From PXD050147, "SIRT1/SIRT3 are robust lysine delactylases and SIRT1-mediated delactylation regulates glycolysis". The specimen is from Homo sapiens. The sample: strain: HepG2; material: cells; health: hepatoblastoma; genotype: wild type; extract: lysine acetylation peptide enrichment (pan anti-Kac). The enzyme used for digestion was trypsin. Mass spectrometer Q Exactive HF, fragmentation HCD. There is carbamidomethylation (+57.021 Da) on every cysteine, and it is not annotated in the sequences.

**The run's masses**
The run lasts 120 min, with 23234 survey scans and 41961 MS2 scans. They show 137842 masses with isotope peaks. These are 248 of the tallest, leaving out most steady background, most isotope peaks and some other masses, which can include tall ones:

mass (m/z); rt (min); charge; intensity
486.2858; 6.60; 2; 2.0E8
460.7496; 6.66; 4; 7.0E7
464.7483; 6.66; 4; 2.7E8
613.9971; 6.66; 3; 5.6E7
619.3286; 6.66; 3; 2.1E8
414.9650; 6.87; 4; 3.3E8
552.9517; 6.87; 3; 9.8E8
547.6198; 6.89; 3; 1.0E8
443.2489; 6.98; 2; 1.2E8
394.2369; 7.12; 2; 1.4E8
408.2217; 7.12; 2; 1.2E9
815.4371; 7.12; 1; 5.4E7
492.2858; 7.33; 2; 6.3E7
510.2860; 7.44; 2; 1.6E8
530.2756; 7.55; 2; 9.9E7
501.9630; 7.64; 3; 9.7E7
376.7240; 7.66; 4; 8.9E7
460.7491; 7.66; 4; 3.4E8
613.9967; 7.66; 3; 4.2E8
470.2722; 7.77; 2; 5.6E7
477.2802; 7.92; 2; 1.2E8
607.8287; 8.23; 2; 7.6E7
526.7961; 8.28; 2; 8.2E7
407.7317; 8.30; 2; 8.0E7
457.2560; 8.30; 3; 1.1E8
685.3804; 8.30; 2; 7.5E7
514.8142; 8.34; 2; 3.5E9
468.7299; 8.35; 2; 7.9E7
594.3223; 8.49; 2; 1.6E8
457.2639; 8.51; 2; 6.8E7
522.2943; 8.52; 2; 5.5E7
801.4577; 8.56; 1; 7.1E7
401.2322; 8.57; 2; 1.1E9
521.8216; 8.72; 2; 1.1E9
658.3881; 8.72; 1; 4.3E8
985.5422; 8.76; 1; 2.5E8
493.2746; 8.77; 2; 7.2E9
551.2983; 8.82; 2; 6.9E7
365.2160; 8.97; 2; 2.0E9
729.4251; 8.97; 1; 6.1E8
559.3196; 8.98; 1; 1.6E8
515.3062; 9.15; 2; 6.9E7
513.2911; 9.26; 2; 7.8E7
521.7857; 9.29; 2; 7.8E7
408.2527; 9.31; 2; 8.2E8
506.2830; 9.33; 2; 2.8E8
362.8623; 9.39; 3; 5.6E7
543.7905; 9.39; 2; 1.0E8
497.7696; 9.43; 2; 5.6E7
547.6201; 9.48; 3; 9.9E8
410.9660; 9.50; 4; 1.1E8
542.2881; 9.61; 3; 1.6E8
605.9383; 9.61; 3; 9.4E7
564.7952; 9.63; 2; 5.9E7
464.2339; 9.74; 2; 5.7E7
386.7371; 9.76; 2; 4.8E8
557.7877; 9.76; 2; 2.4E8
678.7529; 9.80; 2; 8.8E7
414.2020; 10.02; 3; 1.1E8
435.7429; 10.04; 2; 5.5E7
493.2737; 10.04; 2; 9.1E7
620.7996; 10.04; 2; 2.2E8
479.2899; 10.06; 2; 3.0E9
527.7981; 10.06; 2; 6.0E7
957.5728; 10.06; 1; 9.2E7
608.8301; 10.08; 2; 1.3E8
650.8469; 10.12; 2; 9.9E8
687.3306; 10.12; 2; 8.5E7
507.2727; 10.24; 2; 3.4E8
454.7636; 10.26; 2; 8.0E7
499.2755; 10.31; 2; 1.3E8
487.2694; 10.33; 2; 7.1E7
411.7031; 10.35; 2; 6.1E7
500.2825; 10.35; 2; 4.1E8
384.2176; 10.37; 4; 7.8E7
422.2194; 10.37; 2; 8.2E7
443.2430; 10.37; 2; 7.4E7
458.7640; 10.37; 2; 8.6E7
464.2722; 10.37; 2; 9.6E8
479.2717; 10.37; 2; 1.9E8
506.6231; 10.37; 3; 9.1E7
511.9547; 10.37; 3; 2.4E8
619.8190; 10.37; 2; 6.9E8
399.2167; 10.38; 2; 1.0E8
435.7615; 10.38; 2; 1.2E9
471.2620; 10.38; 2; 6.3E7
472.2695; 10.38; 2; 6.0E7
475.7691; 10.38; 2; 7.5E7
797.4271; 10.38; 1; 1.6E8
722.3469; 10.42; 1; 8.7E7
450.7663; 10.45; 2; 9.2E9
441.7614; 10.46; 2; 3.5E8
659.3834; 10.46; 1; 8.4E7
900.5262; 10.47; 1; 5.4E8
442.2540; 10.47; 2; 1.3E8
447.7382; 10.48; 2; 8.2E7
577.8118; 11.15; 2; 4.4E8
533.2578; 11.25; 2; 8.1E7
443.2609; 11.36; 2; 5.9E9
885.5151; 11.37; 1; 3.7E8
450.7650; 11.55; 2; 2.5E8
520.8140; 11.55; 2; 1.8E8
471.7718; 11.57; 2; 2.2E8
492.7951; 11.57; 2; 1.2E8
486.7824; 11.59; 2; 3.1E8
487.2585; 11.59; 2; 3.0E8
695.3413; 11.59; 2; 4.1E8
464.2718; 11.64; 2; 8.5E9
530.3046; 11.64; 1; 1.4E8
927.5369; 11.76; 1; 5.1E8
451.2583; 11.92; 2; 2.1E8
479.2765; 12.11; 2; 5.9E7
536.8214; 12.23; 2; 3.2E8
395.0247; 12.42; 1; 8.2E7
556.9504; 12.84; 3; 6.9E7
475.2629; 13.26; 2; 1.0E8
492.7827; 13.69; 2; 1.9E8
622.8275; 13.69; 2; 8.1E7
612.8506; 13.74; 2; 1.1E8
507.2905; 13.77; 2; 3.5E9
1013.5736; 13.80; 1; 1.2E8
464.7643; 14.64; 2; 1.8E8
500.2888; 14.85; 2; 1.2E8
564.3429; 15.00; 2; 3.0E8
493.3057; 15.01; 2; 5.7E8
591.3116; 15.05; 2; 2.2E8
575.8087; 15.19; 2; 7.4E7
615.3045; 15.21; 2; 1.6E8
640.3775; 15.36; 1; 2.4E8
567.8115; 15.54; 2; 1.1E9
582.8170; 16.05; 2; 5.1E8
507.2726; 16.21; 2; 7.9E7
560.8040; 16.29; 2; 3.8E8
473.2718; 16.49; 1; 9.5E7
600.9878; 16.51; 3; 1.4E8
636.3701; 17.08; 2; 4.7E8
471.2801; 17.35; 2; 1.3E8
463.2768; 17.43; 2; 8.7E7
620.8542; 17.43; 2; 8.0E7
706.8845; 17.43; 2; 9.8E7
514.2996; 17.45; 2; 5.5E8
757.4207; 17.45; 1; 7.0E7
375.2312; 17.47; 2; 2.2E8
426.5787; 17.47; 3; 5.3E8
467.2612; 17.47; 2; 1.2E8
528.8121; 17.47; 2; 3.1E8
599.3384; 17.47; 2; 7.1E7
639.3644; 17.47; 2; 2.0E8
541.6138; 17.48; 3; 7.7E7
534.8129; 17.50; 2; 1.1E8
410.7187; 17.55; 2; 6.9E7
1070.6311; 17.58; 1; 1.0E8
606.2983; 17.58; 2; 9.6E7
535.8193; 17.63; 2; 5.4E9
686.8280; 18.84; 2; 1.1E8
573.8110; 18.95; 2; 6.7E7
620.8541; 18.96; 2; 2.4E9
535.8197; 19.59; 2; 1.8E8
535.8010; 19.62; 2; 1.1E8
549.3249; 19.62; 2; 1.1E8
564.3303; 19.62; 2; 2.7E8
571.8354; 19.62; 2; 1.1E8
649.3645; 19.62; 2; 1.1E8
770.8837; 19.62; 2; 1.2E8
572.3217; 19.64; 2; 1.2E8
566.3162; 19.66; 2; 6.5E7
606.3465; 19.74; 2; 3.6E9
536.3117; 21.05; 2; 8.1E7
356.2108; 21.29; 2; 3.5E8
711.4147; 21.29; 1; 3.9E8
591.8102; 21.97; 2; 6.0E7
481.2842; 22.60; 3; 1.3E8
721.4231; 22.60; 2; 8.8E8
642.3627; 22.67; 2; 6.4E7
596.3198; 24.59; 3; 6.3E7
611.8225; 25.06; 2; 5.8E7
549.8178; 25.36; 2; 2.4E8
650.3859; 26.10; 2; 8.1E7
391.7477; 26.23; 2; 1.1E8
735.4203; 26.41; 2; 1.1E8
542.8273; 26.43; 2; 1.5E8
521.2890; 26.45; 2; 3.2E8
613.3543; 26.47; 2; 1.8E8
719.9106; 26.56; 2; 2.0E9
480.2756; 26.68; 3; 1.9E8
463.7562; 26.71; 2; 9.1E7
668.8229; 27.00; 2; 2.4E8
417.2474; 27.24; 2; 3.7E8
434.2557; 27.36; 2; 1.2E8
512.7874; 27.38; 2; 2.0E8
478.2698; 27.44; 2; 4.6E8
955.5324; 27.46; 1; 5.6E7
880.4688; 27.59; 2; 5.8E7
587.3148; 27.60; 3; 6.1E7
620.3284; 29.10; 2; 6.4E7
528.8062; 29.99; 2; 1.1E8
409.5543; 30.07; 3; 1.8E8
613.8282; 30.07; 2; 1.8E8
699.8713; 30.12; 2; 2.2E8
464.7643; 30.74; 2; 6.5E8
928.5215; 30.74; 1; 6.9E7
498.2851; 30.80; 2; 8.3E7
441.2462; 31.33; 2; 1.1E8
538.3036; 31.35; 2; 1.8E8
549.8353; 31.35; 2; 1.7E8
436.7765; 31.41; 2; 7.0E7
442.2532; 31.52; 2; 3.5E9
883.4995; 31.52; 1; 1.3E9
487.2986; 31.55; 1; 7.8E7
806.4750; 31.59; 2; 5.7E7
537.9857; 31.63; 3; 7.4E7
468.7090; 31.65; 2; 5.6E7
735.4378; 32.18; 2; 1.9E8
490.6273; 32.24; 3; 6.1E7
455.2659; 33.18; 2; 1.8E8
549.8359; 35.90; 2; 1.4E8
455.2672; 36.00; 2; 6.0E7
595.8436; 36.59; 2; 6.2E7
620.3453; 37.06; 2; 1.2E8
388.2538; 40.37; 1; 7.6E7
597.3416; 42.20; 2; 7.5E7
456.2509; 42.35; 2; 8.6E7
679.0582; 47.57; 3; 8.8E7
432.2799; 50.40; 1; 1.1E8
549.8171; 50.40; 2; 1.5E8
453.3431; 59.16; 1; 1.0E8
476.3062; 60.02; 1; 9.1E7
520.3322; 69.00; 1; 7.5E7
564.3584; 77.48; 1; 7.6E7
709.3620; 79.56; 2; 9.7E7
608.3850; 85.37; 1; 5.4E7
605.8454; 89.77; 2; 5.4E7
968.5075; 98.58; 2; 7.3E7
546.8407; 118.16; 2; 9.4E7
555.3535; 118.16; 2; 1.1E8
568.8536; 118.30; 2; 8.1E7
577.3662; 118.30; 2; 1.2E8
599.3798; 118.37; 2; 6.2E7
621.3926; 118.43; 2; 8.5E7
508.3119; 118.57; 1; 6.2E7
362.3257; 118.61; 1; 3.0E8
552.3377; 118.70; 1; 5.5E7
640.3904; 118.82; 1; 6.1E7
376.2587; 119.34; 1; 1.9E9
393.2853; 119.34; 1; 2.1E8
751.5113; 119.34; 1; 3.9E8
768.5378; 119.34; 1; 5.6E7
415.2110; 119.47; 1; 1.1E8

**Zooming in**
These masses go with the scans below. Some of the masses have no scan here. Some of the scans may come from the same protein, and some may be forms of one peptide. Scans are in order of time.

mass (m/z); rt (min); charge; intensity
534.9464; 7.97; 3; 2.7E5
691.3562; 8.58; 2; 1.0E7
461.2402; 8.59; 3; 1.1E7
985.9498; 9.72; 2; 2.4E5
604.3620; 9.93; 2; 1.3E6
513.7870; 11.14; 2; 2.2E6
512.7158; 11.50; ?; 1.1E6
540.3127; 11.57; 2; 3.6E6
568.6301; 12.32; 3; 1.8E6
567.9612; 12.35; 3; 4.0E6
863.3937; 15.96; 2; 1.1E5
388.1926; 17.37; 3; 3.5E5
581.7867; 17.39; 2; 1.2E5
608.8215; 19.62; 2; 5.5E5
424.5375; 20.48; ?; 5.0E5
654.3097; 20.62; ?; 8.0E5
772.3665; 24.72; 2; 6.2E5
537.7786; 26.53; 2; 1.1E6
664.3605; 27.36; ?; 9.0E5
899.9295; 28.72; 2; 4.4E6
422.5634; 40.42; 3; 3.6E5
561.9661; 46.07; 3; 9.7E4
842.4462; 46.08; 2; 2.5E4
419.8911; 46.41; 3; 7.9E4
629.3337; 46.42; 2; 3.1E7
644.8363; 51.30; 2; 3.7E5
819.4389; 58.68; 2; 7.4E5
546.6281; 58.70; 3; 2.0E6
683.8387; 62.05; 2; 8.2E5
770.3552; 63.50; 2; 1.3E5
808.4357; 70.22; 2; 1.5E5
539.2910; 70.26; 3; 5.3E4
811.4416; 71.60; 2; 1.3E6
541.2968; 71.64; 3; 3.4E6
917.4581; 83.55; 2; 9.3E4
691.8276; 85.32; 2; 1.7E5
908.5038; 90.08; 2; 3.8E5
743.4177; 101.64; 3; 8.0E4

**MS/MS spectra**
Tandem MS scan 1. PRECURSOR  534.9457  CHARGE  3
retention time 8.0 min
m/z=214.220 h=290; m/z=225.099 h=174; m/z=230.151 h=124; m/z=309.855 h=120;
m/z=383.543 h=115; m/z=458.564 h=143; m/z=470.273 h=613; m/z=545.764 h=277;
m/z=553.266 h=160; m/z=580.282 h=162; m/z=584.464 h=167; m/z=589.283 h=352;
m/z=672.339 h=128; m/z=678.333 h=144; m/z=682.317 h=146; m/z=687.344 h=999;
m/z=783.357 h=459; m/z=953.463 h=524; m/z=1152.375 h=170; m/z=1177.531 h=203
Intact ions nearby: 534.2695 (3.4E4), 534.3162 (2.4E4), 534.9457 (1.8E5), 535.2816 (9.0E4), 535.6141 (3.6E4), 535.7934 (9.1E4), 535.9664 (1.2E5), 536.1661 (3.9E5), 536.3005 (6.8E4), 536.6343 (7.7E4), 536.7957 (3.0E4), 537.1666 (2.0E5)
Matched peaks: int(SH) at 225.099; b2 at 230.151; y11 3+ at 458.564; y8 2+ at 545.764; y4 at 553.266; y9-H2O 2+ at 580.282; y9 2+ at 589.283; y11-H2O 2+ at 678.333; y5 at 682.317; y11 2+ at 687.344; y6 at 783.357; y7 at 953.463
Candidates:
#1 TKPVSHK[+42.0106]TENTYR	firm, 99%

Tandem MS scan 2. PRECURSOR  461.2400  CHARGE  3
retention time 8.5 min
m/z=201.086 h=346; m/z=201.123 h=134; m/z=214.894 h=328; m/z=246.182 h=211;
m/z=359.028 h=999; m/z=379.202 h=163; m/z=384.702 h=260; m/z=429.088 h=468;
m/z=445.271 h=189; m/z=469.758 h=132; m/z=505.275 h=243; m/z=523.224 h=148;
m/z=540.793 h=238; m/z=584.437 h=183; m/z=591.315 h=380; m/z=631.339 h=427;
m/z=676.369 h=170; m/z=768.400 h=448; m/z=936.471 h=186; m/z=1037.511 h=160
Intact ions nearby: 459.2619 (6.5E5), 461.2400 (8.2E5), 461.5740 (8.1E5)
Matched peaks: b2 at 201.086; y2 at 246.182; y7 2+ at 384.702; y4 at 445.271; y8 2+ at 469.758; y9 2+ at 505.275; y10 2+ at 540.793; y11 2+ at 591.315; y6 at 631.339; y7 at 768.400
Candidates:
#1 AETAAK[+42.0106]HGEAQVK	firm, 99%

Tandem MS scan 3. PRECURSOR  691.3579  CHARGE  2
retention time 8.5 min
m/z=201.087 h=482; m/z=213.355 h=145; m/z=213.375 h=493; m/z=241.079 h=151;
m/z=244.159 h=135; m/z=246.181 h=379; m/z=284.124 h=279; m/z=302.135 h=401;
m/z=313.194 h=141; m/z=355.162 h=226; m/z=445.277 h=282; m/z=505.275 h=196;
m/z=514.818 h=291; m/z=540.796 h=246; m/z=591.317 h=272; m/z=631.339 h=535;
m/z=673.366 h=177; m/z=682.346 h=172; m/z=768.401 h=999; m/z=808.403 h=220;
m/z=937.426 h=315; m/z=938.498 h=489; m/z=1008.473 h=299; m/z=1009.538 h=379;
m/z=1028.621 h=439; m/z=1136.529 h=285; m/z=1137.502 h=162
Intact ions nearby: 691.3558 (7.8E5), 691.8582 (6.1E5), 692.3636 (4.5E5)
The same neutral mass as scan 2, at another charge and at about the same time. The peaks in common include scan 2's b2, y2, y4, y6, y7, y9 2+, y10 2+ and y11 2+.
Matched peaks: b2 at 201.087; y2 at 246.181; b3-H2O at 284.124; b3 at 302.135; b4-H2O at 355.162; y4 at 445.277; y9 2+ at 505.275; y10 2+ at 540.796; y11 2+ at 591.317; y6 at 631.339; precursor-H2O 2+ at 682.346; y7 at 768.401; y8 at 938.498; b10 at 1008.473; y9 at 1009.538; b11 at 1136.529
Candidates:
#1 AETAAK[+42.0106]HGEAQVK	firm, 99%

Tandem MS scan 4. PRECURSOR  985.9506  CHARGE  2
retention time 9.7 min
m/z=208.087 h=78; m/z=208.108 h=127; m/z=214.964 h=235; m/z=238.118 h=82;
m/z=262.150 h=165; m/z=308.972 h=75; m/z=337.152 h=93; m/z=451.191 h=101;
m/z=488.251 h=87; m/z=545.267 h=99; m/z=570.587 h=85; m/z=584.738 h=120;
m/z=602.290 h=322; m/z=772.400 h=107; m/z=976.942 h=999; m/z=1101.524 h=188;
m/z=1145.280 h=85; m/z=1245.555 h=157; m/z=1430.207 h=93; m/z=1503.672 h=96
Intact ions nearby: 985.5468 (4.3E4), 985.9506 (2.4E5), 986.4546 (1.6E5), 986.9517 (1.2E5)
Matched peaks: b2-H2O at 208.108; y2 at 262.150; b4-NH3 at 337.152; b6-NH3 at 451.191; y4 at 488.251; y5 at 545.267; y6 at 602.290; y7 at 772.400; precursor-H2O 2+ at 976.942; y12 at 1101.524; y18 at 1503.672
Candidates:
#1 QPGAGGGGGSGSGGSGAK[+42.0106]GGPESR	good, 90%

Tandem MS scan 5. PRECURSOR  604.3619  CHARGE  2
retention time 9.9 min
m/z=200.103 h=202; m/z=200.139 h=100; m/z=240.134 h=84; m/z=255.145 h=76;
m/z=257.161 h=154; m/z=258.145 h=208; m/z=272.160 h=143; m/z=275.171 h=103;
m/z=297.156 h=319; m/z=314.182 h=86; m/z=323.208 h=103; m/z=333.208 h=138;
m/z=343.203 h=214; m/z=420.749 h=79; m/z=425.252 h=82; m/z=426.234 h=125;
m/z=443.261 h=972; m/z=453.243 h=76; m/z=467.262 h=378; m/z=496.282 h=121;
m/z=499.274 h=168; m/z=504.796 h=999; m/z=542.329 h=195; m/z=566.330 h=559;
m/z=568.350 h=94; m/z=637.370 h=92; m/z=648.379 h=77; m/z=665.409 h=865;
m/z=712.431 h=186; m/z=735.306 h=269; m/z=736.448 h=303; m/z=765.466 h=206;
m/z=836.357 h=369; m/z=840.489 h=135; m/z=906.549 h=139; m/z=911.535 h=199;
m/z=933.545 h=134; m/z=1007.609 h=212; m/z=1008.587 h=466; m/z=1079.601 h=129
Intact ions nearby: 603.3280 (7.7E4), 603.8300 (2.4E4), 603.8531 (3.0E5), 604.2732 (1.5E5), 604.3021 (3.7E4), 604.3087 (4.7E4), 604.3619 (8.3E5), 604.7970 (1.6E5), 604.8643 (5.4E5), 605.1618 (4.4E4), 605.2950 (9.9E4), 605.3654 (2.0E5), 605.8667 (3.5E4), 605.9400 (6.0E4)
Matched peaks: int(AQ) at 200.103; b2 at 200.139; b5-NH3 2+ at 240.134; y2-H2O at 257.161; y2-NH3 at 258.145; y2 at 275.171; int(PAQ) at 297.156; y7 2+ at 420.749; y4-H2O at 425.252; y4-NH3 at 426.234; y4 at 443.261; int(PAQK[+42.0106]) at 467.262; b5 at 496.282; y9 2+ at 504.796; y5 at 542.329; int(PAQK[+42.0106]V) at 566.330; b6-H2O at 648.379; y6 at 712.431; b7 at 765.466; y7 at 840.489; y8 at 911.535; b9 at 933.545; y9 at 1008.587; y10 at 1079.601
Candidates:
#1 KAPAQK[+42.0106]VPAQK	firm, 99%

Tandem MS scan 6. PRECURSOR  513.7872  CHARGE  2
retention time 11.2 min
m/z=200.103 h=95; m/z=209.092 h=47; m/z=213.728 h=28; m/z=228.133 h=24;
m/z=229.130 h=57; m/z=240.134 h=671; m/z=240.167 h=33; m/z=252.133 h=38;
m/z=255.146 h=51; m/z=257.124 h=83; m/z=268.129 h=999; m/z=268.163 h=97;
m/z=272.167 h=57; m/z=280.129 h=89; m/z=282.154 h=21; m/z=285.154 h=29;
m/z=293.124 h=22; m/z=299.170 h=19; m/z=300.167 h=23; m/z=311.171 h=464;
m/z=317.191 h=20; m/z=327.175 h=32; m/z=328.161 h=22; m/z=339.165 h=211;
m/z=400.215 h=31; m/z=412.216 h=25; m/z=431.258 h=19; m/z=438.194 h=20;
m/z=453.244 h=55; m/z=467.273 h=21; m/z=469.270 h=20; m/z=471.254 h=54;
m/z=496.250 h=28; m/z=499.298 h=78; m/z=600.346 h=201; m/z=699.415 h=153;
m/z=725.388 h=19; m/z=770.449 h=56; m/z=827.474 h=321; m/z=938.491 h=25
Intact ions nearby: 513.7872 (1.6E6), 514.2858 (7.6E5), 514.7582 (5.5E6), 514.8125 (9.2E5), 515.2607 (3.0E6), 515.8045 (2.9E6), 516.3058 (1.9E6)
Matched peaks: b2 at 200.103; int(GAV) at 228.133; a3 at 229.130; y2-NH3 at 255.146; b3 at 257.124; a4 at 300.167; b4 at 328.161; y4 at 499.298; y5 at 600.346; y6 at 699.415; y7 at 770.449; y8 at 827.474
Candidates:
#1 AQGAVTGK[+42.0106]PR	firm, 99%

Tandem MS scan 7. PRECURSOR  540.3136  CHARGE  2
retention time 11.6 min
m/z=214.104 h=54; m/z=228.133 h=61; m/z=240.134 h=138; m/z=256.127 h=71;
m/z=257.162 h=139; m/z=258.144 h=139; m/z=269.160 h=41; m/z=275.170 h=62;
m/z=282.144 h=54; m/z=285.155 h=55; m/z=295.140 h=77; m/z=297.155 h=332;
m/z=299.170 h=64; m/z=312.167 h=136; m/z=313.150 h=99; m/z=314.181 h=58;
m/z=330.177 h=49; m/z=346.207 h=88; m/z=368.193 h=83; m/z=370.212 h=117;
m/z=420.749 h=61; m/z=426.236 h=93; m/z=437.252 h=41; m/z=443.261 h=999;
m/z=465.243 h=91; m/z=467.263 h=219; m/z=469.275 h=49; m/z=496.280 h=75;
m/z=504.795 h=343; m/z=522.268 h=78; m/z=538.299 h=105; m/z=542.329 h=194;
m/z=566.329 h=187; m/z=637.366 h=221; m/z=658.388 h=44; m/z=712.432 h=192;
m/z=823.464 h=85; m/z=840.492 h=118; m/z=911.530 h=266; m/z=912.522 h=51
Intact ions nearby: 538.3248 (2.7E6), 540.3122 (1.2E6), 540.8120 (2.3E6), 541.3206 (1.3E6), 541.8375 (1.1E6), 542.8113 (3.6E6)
Compared with scan 5, the neutral mass is about 128.10 Da lighter. The peaks in common include scan 5's y2, y4, y5, y6, y7, y7 2+, y8 and y9 2+. Moved by the same mass: that scan's b5 to 368.193 (b4 here), b7 to 637.366 (b6 here).
Matched peaks: b3 at 240.134; y2-H2O at 257.162; y2-NH3 at 258.144; y2 at 275.170; int(PAQ) at 297.155; int(QK[+42.0106]) at 299.170; y3 at 346.207; b4 at 368.193; y7 2+ at 420.749; y4-NH3 at 426.236; y4 at 443.261; b9 2+ at 467.263; int(AQK[+42.0106]V) at 469.275; y9-NH3 2+ at 496.280; y9 2+ at 504.795; b5 at 538.299; y5 at 542.329; int(PAQK[+42.0106]V) at 566.329; b6 at 637.366; y6 at 712.432; y7-NH3 at 823.464; y7 at 840.492; y8 at 911.530
Candidates:
#1 APAQK[+42.0106]VPAQK	firm, 99%

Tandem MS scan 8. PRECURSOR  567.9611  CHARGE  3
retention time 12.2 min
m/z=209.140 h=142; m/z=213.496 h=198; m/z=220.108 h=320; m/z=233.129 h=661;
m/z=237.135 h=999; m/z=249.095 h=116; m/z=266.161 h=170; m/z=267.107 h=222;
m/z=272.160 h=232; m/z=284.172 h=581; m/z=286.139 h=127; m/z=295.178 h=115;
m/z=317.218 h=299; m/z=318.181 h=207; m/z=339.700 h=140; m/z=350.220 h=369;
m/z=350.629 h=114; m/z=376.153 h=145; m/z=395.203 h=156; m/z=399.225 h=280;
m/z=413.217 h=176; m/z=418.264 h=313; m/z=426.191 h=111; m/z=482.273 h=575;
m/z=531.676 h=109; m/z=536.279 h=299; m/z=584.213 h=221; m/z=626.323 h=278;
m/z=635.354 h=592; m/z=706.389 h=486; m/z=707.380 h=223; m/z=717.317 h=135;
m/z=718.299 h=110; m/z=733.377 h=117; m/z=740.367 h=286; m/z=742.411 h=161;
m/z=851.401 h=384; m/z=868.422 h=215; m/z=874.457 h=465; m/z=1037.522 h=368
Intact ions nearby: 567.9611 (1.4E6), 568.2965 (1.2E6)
Matched peaks: a2 at 209.140; b4 2+ at 233.129; b2 at 237.135; y2-H2O at 266.161; int(EH) at 267.107; y2 at 284.172; int(DK[+42.0106]) at 286.139; b5 2+ at 318.181; b3 at 350.220; y3-H2O at 395.203; int(LDK[+42.0106]) at 399.225; y3 at 413.217; y5 at 626.323; b5 at 635.354; b6 at 706.389; y12 2+ at 733.377; y6 at 740.367; y7-NH3 at 851.401; y7 at 868.422
Candidates:
#1 VHLDK[+42.0106]AQQNNVEHK	firm, 99%

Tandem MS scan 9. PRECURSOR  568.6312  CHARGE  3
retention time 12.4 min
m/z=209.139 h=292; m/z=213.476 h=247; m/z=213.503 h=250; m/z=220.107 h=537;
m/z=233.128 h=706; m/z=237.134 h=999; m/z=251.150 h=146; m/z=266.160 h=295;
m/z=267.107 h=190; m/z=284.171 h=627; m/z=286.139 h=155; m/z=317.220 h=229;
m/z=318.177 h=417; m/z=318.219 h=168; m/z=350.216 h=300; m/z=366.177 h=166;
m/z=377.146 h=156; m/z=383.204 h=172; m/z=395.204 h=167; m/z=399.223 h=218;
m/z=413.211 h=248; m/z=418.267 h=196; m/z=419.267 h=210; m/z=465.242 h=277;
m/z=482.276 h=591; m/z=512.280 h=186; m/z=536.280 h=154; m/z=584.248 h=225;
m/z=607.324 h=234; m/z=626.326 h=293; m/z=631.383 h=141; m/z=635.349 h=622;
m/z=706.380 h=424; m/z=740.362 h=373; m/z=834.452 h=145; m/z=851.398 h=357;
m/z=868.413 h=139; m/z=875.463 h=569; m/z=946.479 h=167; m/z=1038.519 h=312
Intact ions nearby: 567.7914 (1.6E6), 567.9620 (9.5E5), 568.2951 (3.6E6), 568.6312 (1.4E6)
Matched peaks: a2 at 209.139; b4 2+ at 233.128; b2 at 237.134; int(HL) at 251.150; y2-H2O at 266.160; int(EH) at 267.107; y2 at 284.171; int(DK[+42.0106]) at 286.139; b5 2+ at 318.177; b3 at 350.216; int(HLD) at 366.177; y3-H2O at 395.204; int(LDK[+42.0106]) at 399.223; y3 at 413.211; b4 at 465.242; y4 at 512.280; int(HLDK[+42.0106]) at 536.280; y5 at 626.326; b5 at 635.349; b6 at 706.380; y6 at 740.362; b7 at 834.452; y7-NH3 at 851.398; y7 at 868.413
Candidates:
#1 VHLDK[+42.0106]AQQNNVEHK with an M+2 precursor	firm, 99%

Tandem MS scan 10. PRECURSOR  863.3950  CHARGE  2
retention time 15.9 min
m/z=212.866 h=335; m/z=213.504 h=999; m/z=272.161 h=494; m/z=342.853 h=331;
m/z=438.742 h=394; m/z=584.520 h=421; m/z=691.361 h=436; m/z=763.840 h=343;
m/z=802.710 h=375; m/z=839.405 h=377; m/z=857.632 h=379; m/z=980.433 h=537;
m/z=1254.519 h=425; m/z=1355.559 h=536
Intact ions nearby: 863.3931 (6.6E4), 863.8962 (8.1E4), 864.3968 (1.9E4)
Matched peaks: y6 at 691.361; y8 at 980.433; y10 at 1254.519; y11 at 1355.559
Candidates:
#1 VTK[+42.0106]TNCCESSEQIK	good, 90%

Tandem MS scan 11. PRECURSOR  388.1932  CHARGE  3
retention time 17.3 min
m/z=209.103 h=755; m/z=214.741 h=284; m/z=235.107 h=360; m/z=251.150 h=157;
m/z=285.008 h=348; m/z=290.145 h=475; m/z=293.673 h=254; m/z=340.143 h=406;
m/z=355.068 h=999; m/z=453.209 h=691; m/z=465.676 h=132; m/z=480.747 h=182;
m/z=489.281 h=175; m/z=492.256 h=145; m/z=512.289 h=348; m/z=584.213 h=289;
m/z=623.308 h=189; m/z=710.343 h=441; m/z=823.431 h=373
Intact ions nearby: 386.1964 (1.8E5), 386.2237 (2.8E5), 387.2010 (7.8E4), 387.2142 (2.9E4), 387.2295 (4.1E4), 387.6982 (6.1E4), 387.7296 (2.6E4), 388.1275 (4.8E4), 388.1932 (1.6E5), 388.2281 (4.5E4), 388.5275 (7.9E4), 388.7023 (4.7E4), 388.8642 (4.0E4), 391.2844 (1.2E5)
Matched peaks: y2 at 290.145; b3 at 340.143; y3 at 453.209; y7 2+ at 480.747; y4 at 623.308; y5 at 710.343; y6 at 823.431
Candidates:
#1 MAHISK[+42.0106]YDR	firm, 99%

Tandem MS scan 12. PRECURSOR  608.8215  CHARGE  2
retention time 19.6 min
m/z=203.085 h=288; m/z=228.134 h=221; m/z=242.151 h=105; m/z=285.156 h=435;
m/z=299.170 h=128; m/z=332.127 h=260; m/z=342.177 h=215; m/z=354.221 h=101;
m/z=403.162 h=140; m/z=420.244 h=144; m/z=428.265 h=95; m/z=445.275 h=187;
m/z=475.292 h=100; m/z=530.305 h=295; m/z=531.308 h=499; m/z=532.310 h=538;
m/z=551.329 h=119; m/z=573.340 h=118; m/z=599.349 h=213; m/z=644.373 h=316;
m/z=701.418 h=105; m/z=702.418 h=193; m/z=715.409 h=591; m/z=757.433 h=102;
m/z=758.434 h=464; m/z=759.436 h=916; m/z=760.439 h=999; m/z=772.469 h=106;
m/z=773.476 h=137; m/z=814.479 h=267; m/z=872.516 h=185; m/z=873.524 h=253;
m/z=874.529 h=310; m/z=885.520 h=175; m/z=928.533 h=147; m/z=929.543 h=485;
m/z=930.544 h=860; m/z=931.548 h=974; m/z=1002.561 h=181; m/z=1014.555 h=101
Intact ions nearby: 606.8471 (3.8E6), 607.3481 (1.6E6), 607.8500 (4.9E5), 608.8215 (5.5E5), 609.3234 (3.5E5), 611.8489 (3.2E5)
Matched peaks: b2 at 203.085; int(AVA) at 242.151; int(GK[+42.0106]A) at 299.170; b3 at 332.127; b4 at 403.162; y4 at 445.275; y5 at 573.340; y6 at 644.373; y7 at 715.409; y8 at 814.479; y9 at 885.520; y10 at 1014.555
Candidates:
#1 AMEAVAAQGK[+42.0106]AK	good, 95%

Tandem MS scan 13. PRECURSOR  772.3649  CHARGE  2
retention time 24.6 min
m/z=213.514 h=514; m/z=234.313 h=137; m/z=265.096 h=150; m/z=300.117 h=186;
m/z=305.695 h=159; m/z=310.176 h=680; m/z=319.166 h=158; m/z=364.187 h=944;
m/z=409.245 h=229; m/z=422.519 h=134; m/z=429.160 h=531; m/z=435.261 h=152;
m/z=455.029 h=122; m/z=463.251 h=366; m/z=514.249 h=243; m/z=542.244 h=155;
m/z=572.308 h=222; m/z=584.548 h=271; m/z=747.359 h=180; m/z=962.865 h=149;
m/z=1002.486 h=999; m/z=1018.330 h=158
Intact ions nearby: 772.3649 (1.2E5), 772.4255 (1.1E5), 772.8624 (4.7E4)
Matched peaks: b3 at 300.117; b4 at 429.160; a5 at 514.249; b5 at 542.244; y8 at 747.359; y11 at 1002.486
Candidates:
#1 SPDELPSAGGDGGK[+42.0106]SK	fair, 80%

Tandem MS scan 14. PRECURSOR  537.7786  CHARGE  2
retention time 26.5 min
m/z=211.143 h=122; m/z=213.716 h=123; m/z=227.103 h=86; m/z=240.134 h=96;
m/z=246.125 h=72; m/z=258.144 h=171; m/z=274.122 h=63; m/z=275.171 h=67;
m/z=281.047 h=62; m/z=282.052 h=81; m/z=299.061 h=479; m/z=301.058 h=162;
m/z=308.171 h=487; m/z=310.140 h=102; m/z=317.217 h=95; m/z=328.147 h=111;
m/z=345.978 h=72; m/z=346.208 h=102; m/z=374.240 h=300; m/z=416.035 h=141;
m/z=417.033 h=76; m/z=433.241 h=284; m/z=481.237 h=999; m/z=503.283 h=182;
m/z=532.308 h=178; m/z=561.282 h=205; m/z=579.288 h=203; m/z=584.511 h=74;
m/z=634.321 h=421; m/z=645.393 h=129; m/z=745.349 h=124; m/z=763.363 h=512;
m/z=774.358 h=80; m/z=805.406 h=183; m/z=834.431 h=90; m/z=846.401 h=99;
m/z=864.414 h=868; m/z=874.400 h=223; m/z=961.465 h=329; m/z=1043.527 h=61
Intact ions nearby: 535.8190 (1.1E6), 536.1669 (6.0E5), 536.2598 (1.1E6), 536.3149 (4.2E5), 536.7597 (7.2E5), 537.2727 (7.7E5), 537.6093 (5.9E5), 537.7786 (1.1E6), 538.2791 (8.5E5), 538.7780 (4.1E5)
Matched peaks: b2 at 211.143; int(PTE-H2O) at 310.140; y2 at 317.217; int(PTE) at 328.147; y3 at 374.240; y8 2+ at 481.237; y4 at 503.283; y5 at 634.321; y6-H2O at 745.349; y6 at 763.363; y7-H2O at 846.401; y7 at 864.414; y8 at 961.465
Candidates:
#1 LPTEMEGK[+42.0106]K	good, 90%
#2 LPTEMEGKK[+42.0106]	speculative, 10%
The doubt is over which residue is modified.

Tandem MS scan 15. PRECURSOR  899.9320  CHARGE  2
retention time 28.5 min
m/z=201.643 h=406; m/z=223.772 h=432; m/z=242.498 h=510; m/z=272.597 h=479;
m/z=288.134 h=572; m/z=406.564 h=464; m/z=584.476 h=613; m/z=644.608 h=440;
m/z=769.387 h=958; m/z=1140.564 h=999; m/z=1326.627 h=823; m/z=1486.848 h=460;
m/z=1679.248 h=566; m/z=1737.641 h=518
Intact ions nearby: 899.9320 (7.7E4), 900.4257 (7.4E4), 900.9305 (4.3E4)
Matched peaks: b2 at 288.134; y8 at 769.387; y12 at 1140.564; y14 at 1326.627
Candidates:
#1 TWGQDAGSGK[+42.0106]GGQGPPTR	tentative, 60%

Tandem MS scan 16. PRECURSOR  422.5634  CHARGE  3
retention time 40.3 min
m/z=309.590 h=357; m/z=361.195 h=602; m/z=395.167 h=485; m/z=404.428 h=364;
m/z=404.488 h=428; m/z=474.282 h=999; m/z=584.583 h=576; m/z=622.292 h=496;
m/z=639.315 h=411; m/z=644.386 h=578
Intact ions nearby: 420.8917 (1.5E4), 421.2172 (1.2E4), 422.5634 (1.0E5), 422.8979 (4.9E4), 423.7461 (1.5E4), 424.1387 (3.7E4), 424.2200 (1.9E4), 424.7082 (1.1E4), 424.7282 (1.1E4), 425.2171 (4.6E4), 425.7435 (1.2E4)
Matched peaks: y2 at 361.195; b4 at 395.167; y3 at 474.282; b6 at 622.292; y4 at 644.386
Candidates:
#1 HGEAQVK[+42.0106]IWR	good, 90%

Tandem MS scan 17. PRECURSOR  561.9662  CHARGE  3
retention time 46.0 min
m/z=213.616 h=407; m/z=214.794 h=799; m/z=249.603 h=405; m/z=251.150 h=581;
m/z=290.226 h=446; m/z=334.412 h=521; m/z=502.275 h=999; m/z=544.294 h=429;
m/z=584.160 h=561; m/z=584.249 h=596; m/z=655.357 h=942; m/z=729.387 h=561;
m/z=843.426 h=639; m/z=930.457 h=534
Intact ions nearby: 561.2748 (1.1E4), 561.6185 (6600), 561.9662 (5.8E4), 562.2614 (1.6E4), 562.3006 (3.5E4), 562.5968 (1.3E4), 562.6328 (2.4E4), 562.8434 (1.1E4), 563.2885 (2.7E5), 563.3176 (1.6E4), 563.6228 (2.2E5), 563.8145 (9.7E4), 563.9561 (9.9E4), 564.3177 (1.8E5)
Matched peaks: b2 at 251.150; b5 at 655.357; y6 at 729.387; y8 at 843.426; y9 at 930.457
Candidates:
#1 HIYAK[+42.0106]VSGGPSLEQR	good, 90%

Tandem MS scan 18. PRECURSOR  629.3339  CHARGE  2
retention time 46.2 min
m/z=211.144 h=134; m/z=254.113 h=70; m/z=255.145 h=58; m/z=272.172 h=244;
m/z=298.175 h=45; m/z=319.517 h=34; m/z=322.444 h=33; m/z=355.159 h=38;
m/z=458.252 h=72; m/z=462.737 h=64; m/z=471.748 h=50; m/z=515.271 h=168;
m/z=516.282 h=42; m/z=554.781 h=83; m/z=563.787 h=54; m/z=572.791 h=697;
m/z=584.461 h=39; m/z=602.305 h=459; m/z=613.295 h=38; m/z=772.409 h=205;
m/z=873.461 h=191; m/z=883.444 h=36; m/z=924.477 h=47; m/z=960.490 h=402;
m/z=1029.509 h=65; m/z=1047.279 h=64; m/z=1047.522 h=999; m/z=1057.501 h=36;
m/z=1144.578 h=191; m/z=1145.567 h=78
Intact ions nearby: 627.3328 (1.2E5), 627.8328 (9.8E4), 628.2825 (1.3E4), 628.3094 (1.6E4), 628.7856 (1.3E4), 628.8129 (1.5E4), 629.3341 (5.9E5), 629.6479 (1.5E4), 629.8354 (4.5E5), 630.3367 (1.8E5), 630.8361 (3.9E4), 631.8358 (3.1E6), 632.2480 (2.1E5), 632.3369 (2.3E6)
Matched peaks: b2 at 211.144; y2-NH3 at 255.145; y2 at 272.172; b3 at 298.175; y3 at 458.252; y8-H2O 2+ at 471.748; y4 at 515.271; y10-H2O 2+ at 563.787; y10 2+ at 572.791; y5 at 602.305; y6 at 772.409; y7 at 873.461; y8 at 960.490; y9-H2O at 1029.509; y9 at 1047.522; y10 at 1144.578
Candidates:
#1 LPSSTK[+42.0106]SGWPR	firm, 99%

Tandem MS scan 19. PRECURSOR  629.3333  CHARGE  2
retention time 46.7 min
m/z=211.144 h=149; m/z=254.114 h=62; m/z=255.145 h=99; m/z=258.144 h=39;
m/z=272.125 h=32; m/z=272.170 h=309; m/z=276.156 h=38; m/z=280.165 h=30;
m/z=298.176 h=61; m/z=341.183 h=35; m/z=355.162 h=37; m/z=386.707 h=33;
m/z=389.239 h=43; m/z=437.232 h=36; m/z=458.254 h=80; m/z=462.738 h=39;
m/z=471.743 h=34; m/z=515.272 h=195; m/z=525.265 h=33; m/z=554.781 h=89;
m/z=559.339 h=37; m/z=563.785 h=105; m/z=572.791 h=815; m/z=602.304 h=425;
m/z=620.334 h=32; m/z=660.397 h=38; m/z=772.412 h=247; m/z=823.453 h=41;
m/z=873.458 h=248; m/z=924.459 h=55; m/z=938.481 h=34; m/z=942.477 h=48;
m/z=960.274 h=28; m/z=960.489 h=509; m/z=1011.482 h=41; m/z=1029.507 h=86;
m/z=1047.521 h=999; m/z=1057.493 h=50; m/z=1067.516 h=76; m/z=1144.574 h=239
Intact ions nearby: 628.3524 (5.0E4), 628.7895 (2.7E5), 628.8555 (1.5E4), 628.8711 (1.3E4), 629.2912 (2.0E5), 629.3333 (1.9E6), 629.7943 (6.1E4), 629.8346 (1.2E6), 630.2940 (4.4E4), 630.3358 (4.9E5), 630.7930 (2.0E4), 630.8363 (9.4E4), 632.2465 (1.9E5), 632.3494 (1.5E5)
Same precursor as scan 18. Shared peaks include scan 18's y4, y5, y6, y7, y8, y9, y10 and y10 2+.
Matched peaks: b2 at 211.144; int(PSS-H2O) at 254.114; y2-NH3 at 255.145; int(K[+42.0106]S) at 258.144; int(PSS) at 272.125; y2 at 272.170; b3-H2O at 280.165; b3 at 298.176; y6 2+ at 386.707; y7 2+ at 437.232; y3 at 458.254; y8-H2O 2+ at 471.743; y4 at 515.272; y10-H2O 2+ at 563.785; y10 2+ at 572.791; y5 at 602.304; y6 at 772.412; y7 at 873.458; y8-H2O at 942.477; y8 at 960.489; y9-H2O at 1029.507; y9 at 1047.521; y10 at 1144.574
Candidates:
#1 LPSSTK[+42.0106]SGWPR	firm, 99%

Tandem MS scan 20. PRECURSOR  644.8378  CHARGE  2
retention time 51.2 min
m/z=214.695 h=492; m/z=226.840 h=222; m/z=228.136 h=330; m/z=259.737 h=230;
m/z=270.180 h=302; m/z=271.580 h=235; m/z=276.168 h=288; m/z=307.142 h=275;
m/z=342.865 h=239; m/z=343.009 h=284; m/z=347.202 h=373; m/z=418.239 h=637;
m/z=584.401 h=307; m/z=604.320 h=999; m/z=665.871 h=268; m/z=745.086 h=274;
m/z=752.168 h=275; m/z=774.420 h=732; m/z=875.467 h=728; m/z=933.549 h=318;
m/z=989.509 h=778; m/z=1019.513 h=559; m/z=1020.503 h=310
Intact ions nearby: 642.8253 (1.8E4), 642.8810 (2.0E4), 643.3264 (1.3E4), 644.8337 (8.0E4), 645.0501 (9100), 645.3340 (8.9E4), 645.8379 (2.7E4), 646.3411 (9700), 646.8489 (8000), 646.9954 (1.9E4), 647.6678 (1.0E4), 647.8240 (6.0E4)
Matched peaks: y2 at 276.168; y3 at 347.202; y4 at 418.239; y5 at 604.320; y6 at 774.420; y7 at 875.467; y8 at 989.509
Candidates:
#1 ADINTK[+42.0106]WAATR	firm, 99%

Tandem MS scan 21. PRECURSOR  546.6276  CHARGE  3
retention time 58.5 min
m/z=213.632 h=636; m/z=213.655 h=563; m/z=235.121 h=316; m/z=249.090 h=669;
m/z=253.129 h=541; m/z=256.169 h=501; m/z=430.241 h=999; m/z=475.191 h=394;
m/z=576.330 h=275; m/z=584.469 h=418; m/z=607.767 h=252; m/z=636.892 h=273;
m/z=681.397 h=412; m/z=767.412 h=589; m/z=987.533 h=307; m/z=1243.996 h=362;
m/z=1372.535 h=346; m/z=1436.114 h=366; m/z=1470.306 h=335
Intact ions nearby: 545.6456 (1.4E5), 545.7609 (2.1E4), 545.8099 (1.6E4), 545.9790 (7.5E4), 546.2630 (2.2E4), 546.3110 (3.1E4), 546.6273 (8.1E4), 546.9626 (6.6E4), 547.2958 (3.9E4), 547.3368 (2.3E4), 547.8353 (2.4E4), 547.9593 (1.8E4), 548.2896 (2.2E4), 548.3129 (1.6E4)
Matched peaks: a2 at 249.090; y4 at 430.241; y10 2+ at 576.330; y12 2+ at 681.397; y7 at 767.412
Candidates:
#1 M[+15.9949]EPITK[+42.0106]ISHIPASR	good, 90%

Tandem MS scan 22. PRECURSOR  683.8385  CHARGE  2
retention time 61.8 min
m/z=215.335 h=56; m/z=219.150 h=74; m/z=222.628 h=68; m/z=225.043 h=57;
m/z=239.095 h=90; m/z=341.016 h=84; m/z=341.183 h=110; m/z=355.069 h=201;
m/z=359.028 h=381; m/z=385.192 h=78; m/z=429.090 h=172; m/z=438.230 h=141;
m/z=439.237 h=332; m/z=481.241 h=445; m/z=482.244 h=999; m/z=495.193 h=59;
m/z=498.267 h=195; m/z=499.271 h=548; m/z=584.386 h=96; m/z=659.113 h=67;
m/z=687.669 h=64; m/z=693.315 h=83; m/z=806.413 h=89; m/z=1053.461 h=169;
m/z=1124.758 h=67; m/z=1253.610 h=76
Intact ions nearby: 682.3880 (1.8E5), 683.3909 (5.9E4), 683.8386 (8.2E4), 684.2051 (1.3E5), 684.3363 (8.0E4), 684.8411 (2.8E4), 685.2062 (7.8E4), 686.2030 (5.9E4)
Matched peaks: no ion series assigned
Candidates: unassigned

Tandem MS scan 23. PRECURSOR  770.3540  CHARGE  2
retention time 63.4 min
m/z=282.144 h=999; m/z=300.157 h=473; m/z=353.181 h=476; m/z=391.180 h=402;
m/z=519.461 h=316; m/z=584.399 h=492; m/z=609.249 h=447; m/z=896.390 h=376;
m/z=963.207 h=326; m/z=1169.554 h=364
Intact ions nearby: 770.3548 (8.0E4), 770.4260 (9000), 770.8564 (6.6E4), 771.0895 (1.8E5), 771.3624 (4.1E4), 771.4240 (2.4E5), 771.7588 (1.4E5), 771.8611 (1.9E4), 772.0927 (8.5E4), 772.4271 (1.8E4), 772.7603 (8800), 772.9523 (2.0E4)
Matched peaks: b2-H2O at 282.144; b2 at 300.157; b3-H2O at 353.181; y3 at 391.180; y5 at 609.249; y8 at 896.390
Candidates:
#1 EK[+42.0106]ASWSSLSMDEK	fair, 75%
#2 [+42.0106]-EKASWSSLSMDEK	speculative, 15%
The doubt is over which residue is modified.

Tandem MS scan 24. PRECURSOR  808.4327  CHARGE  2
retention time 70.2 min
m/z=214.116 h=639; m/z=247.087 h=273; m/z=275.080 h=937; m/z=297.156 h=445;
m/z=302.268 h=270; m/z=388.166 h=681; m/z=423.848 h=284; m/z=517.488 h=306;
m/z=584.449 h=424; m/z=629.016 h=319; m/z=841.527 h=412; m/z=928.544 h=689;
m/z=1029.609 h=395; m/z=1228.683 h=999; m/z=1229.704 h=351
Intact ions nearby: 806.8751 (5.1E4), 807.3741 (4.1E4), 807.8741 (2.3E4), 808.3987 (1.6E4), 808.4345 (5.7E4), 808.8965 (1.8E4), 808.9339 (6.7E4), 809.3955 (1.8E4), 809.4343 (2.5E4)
Matched peaks: a2 at 247.087; b2 at 275.080; b3 at 388.166; y7 at 841.527; y8 at 928.544; y9 at 1029.609; y11 at 1228.683
Candidates:
#1 NCIAQTSAVVK[+42.0106]NLR	good, 90%

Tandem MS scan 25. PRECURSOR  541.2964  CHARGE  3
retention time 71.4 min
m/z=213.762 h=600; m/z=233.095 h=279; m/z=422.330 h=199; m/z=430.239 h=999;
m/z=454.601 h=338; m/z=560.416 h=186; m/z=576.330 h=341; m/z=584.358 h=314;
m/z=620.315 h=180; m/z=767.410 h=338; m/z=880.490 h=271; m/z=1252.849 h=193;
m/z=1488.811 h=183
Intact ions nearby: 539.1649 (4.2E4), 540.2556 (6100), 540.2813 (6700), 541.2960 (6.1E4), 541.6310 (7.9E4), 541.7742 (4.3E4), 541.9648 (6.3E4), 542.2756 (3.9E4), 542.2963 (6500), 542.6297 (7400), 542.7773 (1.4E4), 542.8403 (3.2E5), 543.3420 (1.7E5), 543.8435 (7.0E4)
Compared with scan 21, this peptide measures about 15.99 Da lighter. Recurring here: scan 21's y4, y7 and y10 2+.
Matched peaks: a2 at 233.095; y4 at 430.239; y12 3+ at 454.601; y10 2+ at 576.330; y7 at 767.410; y8 at 880.490
Candidates:
#1 MEPITK[+42.0106]ISHIPASR	good, 90%

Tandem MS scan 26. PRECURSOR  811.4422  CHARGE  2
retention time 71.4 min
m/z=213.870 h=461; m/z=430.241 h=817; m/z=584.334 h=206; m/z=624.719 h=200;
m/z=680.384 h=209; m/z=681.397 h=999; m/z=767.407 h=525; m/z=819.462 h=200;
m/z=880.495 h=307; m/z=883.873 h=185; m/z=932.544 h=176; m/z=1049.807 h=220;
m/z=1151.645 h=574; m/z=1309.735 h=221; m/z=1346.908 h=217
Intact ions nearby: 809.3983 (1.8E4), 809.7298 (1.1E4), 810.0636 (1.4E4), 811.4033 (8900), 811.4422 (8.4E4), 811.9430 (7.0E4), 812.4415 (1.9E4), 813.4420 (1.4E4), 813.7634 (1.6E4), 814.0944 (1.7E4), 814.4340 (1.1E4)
The same neutral mass as scan 25, in a different charge state and at about the same time. Recurring here: scan 25's y4, y7 and y8.
Matched peaks: y4 at 430.241; y6 at 680.384; y12 2+ at 681.397; y7 at 767.407; y8 at 880.495; y10 at 1151.645
Candidates:
#1 MEPITK[+42.0106]ISHIPASR	good, 90%

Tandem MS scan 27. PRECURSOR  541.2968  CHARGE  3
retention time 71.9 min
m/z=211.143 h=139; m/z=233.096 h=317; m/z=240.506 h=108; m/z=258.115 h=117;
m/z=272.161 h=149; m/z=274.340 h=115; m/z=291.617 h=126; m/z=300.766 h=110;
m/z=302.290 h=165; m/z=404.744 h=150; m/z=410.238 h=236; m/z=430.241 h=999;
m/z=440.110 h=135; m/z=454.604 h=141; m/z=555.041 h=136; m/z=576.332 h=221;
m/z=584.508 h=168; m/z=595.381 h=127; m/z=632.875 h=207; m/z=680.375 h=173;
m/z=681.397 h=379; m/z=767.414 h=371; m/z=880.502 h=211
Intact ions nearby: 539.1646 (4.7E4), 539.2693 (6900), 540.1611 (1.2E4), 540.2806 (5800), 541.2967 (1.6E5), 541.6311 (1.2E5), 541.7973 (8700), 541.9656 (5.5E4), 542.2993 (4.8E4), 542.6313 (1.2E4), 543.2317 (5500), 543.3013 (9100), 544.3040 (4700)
The same precursor as scan 25. Recurring here: scan 25's y4, y7, y8, y10 2+ and y12 3+.
Matched peaks: int(PI) at 211.143; a2 at 233.096; y5 2+ at 272.161; y4 at 430.241; y12 3+ at 454.604; y10 2+ at 576.332; int(PITK[+42.0106]I) at 595.381; y11 2+ at 632.875; y6 at 680.375; y12 2+ at 681.397; y7 at 767.414; y8 at 880.502
Candidates:
#1 MEPITK[+42.0106]ISHIPASR	firm, 99%

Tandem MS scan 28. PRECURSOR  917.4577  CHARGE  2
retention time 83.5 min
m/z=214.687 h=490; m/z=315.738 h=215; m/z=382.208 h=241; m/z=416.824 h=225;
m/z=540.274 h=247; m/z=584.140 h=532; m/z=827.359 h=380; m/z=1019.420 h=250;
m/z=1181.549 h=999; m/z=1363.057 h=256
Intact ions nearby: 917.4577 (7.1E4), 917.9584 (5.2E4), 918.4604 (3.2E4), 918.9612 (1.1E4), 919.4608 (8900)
Matched peaks: int(PNK[+42.0106]) at 382.208; b5 at 540.274; y6 at 827.359; y10 at 1181.549
Candidates:
#1 APNK[+42.0106]SLPSAVYCIEDK	tentative, 60%

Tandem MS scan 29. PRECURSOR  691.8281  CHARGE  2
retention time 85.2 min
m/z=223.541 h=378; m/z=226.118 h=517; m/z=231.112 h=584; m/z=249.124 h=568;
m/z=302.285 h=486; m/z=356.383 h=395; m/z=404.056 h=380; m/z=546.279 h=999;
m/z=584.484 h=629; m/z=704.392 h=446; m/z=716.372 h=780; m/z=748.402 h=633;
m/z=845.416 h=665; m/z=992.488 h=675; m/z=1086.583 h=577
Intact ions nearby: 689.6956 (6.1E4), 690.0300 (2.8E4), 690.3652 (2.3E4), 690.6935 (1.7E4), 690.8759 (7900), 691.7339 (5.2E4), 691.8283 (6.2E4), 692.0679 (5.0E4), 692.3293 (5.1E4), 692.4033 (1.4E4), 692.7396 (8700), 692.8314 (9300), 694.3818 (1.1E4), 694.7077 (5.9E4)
Matched peaks: a2 at 249.124; y4 at 546.279; y5 at 716.372; y6 at 845.416; y7 at 992.488
Candidates:
#1 EFNFEK[+42.0106]WNAR	good, 90%

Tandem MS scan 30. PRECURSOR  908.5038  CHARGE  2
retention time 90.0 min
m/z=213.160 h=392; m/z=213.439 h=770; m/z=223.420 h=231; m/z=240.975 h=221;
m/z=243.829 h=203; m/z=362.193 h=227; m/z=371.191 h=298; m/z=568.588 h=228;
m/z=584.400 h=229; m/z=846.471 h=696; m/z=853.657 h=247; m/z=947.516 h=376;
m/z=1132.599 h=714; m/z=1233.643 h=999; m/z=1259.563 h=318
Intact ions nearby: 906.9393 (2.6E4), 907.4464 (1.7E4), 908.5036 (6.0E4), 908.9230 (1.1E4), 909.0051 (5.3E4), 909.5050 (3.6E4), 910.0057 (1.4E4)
Matched peaks: b2 at 213.160; int(LEQ) at 371.191; y7 at 846.471; y8 at 947.516; y10 at 1132.599; y11 at 1233.643
Candidates:
#1 VLEQLTGQTPVFSK[+42.0106]AR	good, 90%

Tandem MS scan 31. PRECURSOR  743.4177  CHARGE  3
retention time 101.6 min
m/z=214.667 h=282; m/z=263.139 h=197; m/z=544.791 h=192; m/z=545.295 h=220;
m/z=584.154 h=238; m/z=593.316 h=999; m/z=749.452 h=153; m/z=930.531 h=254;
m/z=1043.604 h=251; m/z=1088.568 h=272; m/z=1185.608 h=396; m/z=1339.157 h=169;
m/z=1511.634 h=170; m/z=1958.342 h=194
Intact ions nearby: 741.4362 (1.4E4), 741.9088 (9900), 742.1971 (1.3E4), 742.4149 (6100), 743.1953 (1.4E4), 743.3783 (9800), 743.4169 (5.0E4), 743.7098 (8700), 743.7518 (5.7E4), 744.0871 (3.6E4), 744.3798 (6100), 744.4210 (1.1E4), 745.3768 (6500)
Matched peaks: y10 2+ at 544.791; y10 2+ isotope at 545.295; y11 2+ at 593.316; b7-H2O at 749.452; b8 at 930.531; b9 at 1043.604; y10 at 1088.568; y11 at 1185.608
Candidates:
#1 KPELVISYLPPGMASK[+42.0106]INTK	tentative, 45%
#2 KPELVISYLPPGMASKINTK[+42.0106]	speculative, 10%
The doubt is over which residue is modified.

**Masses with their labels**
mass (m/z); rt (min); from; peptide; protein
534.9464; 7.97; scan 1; TKPVSHK[+42.0106]TENTYR; UTP20
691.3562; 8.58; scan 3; AETAAK[+42.0106]HGEAQVK; PGAM1 (or a close relative)
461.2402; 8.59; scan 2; AETAAK[+42.0106]HGEAQVK; PGAM1 (or a close relative)
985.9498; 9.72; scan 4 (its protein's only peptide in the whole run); QPGAGGGGGSGSGGSGAK[+42.0106]GGPESR; FOXA1 (rests on one peptide)
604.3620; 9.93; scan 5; KAPAQK[+42.0106]VPAQK; RPL14
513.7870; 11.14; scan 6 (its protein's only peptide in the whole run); AQGAVTGK[+42.0106]PR; XRCC1 (rests on one peptide)
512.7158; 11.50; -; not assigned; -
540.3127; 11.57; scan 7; APAQK[+42.0106]VPAQK; RPL14
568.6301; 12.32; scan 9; VHLDK[+42.0106]AQQNNVEHK with an M+2 precursor; RPS7
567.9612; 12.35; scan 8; VHLDK[+42.0106]AQQNNVEHK; RPS7
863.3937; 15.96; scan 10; VTK[+42.0106]TNCCESSEQIK; UTP20
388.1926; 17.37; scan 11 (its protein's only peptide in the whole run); MAHISK[+42.0106]YDR; MSH6 (rests on one peptide)
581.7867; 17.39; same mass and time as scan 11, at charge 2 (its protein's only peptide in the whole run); MAHISK[+42.0106]YDR; MSH6 (rests on one peptide)
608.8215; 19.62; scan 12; AMEAVAAQGK[+42.0106]AK; PGAM1 (or a close relative)
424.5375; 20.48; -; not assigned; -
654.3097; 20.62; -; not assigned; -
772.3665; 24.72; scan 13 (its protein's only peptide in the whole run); SPDELPSAGGDGGK[+42.0106]SK (uncertain); DIAPH1, if the peptide is right (rests on one peptide)
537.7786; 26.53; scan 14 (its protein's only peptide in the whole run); LPTEMEGK[+42.0106]K (site uncertain); THG1L (rests on one peptide)
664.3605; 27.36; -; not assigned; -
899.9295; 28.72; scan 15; TWGQDAGSGK[+42.0106]GGQGPPTR (uncertain); JADE2, if the peptide is right
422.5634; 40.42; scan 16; HGEAQVK[+42.0106]IWR; PGAM1 (or a close relative)
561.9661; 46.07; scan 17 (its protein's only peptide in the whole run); HIYAK[+42.0106]VSGGPSLEQR; EIF3L (rests on one peptide)
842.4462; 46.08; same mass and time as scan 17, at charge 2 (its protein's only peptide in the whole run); HIYAK[+42.0106]VSGGPSLEQR; EIF3L (rests on one peptide)
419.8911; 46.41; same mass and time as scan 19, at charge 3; LPSSTK[+42.0106]SGWPR; JADE2
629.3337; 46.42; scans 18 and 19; LPSSTK[+42.0106]SGWPR; JADE2
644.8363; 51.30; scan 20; ADINTK[+42.0106]WAATR; RPL14
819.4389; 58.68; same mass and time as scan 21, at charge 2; M[+15.9949]EPITK[+42.0106]ISHIPASR; JADE2
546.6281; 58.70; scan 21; M[+15.9949]EPITK[+42.0106]ISHIPASR; JADE2
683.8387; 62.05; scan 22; not assigned; -
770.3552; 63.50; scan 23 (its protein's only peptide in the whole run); EK[+42.0106]ASWSSLSMDEK (site uncertain); COX4I1 (rests on one peptide)
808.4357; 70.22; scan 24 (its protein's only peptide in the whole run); NCIAQTSAVVK[+42.0106]NLR; MIX23 (rests on one peptide)
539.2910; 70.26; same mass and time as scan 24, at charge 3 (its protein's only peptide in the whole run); NCIAQTSAVVK[+42.0106]NLR; MIX23 (rests on one peptide)
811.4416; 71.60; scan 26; MEPITK[+42.0106]ISHIPASR; JADE2
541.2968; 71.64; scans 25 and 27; MEPITK[+42.0106]ISHIPASR; JADE2
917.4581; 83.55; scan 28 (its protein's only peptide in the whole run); APNK[+42.0106]SLPSAVYCIEDK (uncertain); SART1, if the peptide is right (rests on one peptide)
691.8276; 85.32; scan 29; EFNFEK[+42.0106]WNAR; GTF2I
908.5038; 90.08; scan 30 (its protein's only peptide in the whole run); VLEQLTGQTPVFSK[+42.0106]AR; RPL11 (rests on one peptide)
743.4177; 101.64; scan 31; KPELVISYLPPGMASK[+42.0106]INTK (only a guess); GTF2I, if the peptide is right

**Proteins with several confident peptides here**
- Scans 1 and 10: 2 peptides of Small subunit processome component 20 homolog (UTP20, O75691). These scans cover residues 3-15 and 307-320 of its 2785 residues.
- Scans 2, 3, 12 and 16: 3 peptides of Phosphoglycerate mutase 1 (PGAM1, P18669). These scans cover residues 101-116 and 242-253 of its 254 residues. Each could also come from a close relative.
- Scans 5, 7 and 20: 3 peptides of Large ribosomal subunit protein eL14 (RPL14, P50914). These scans cover residues 80-90 and 172-182 of its 215 residues.
- Scans 18, 19, 21, 25, 26 and 27: 2 peptides of E3 ubiquitin-protein ligase Jade-2 (JADE2, Q9NQC1). These scans cover residues 33-43 and 293-306 of its 790 residues. Scan 15 may belong here too.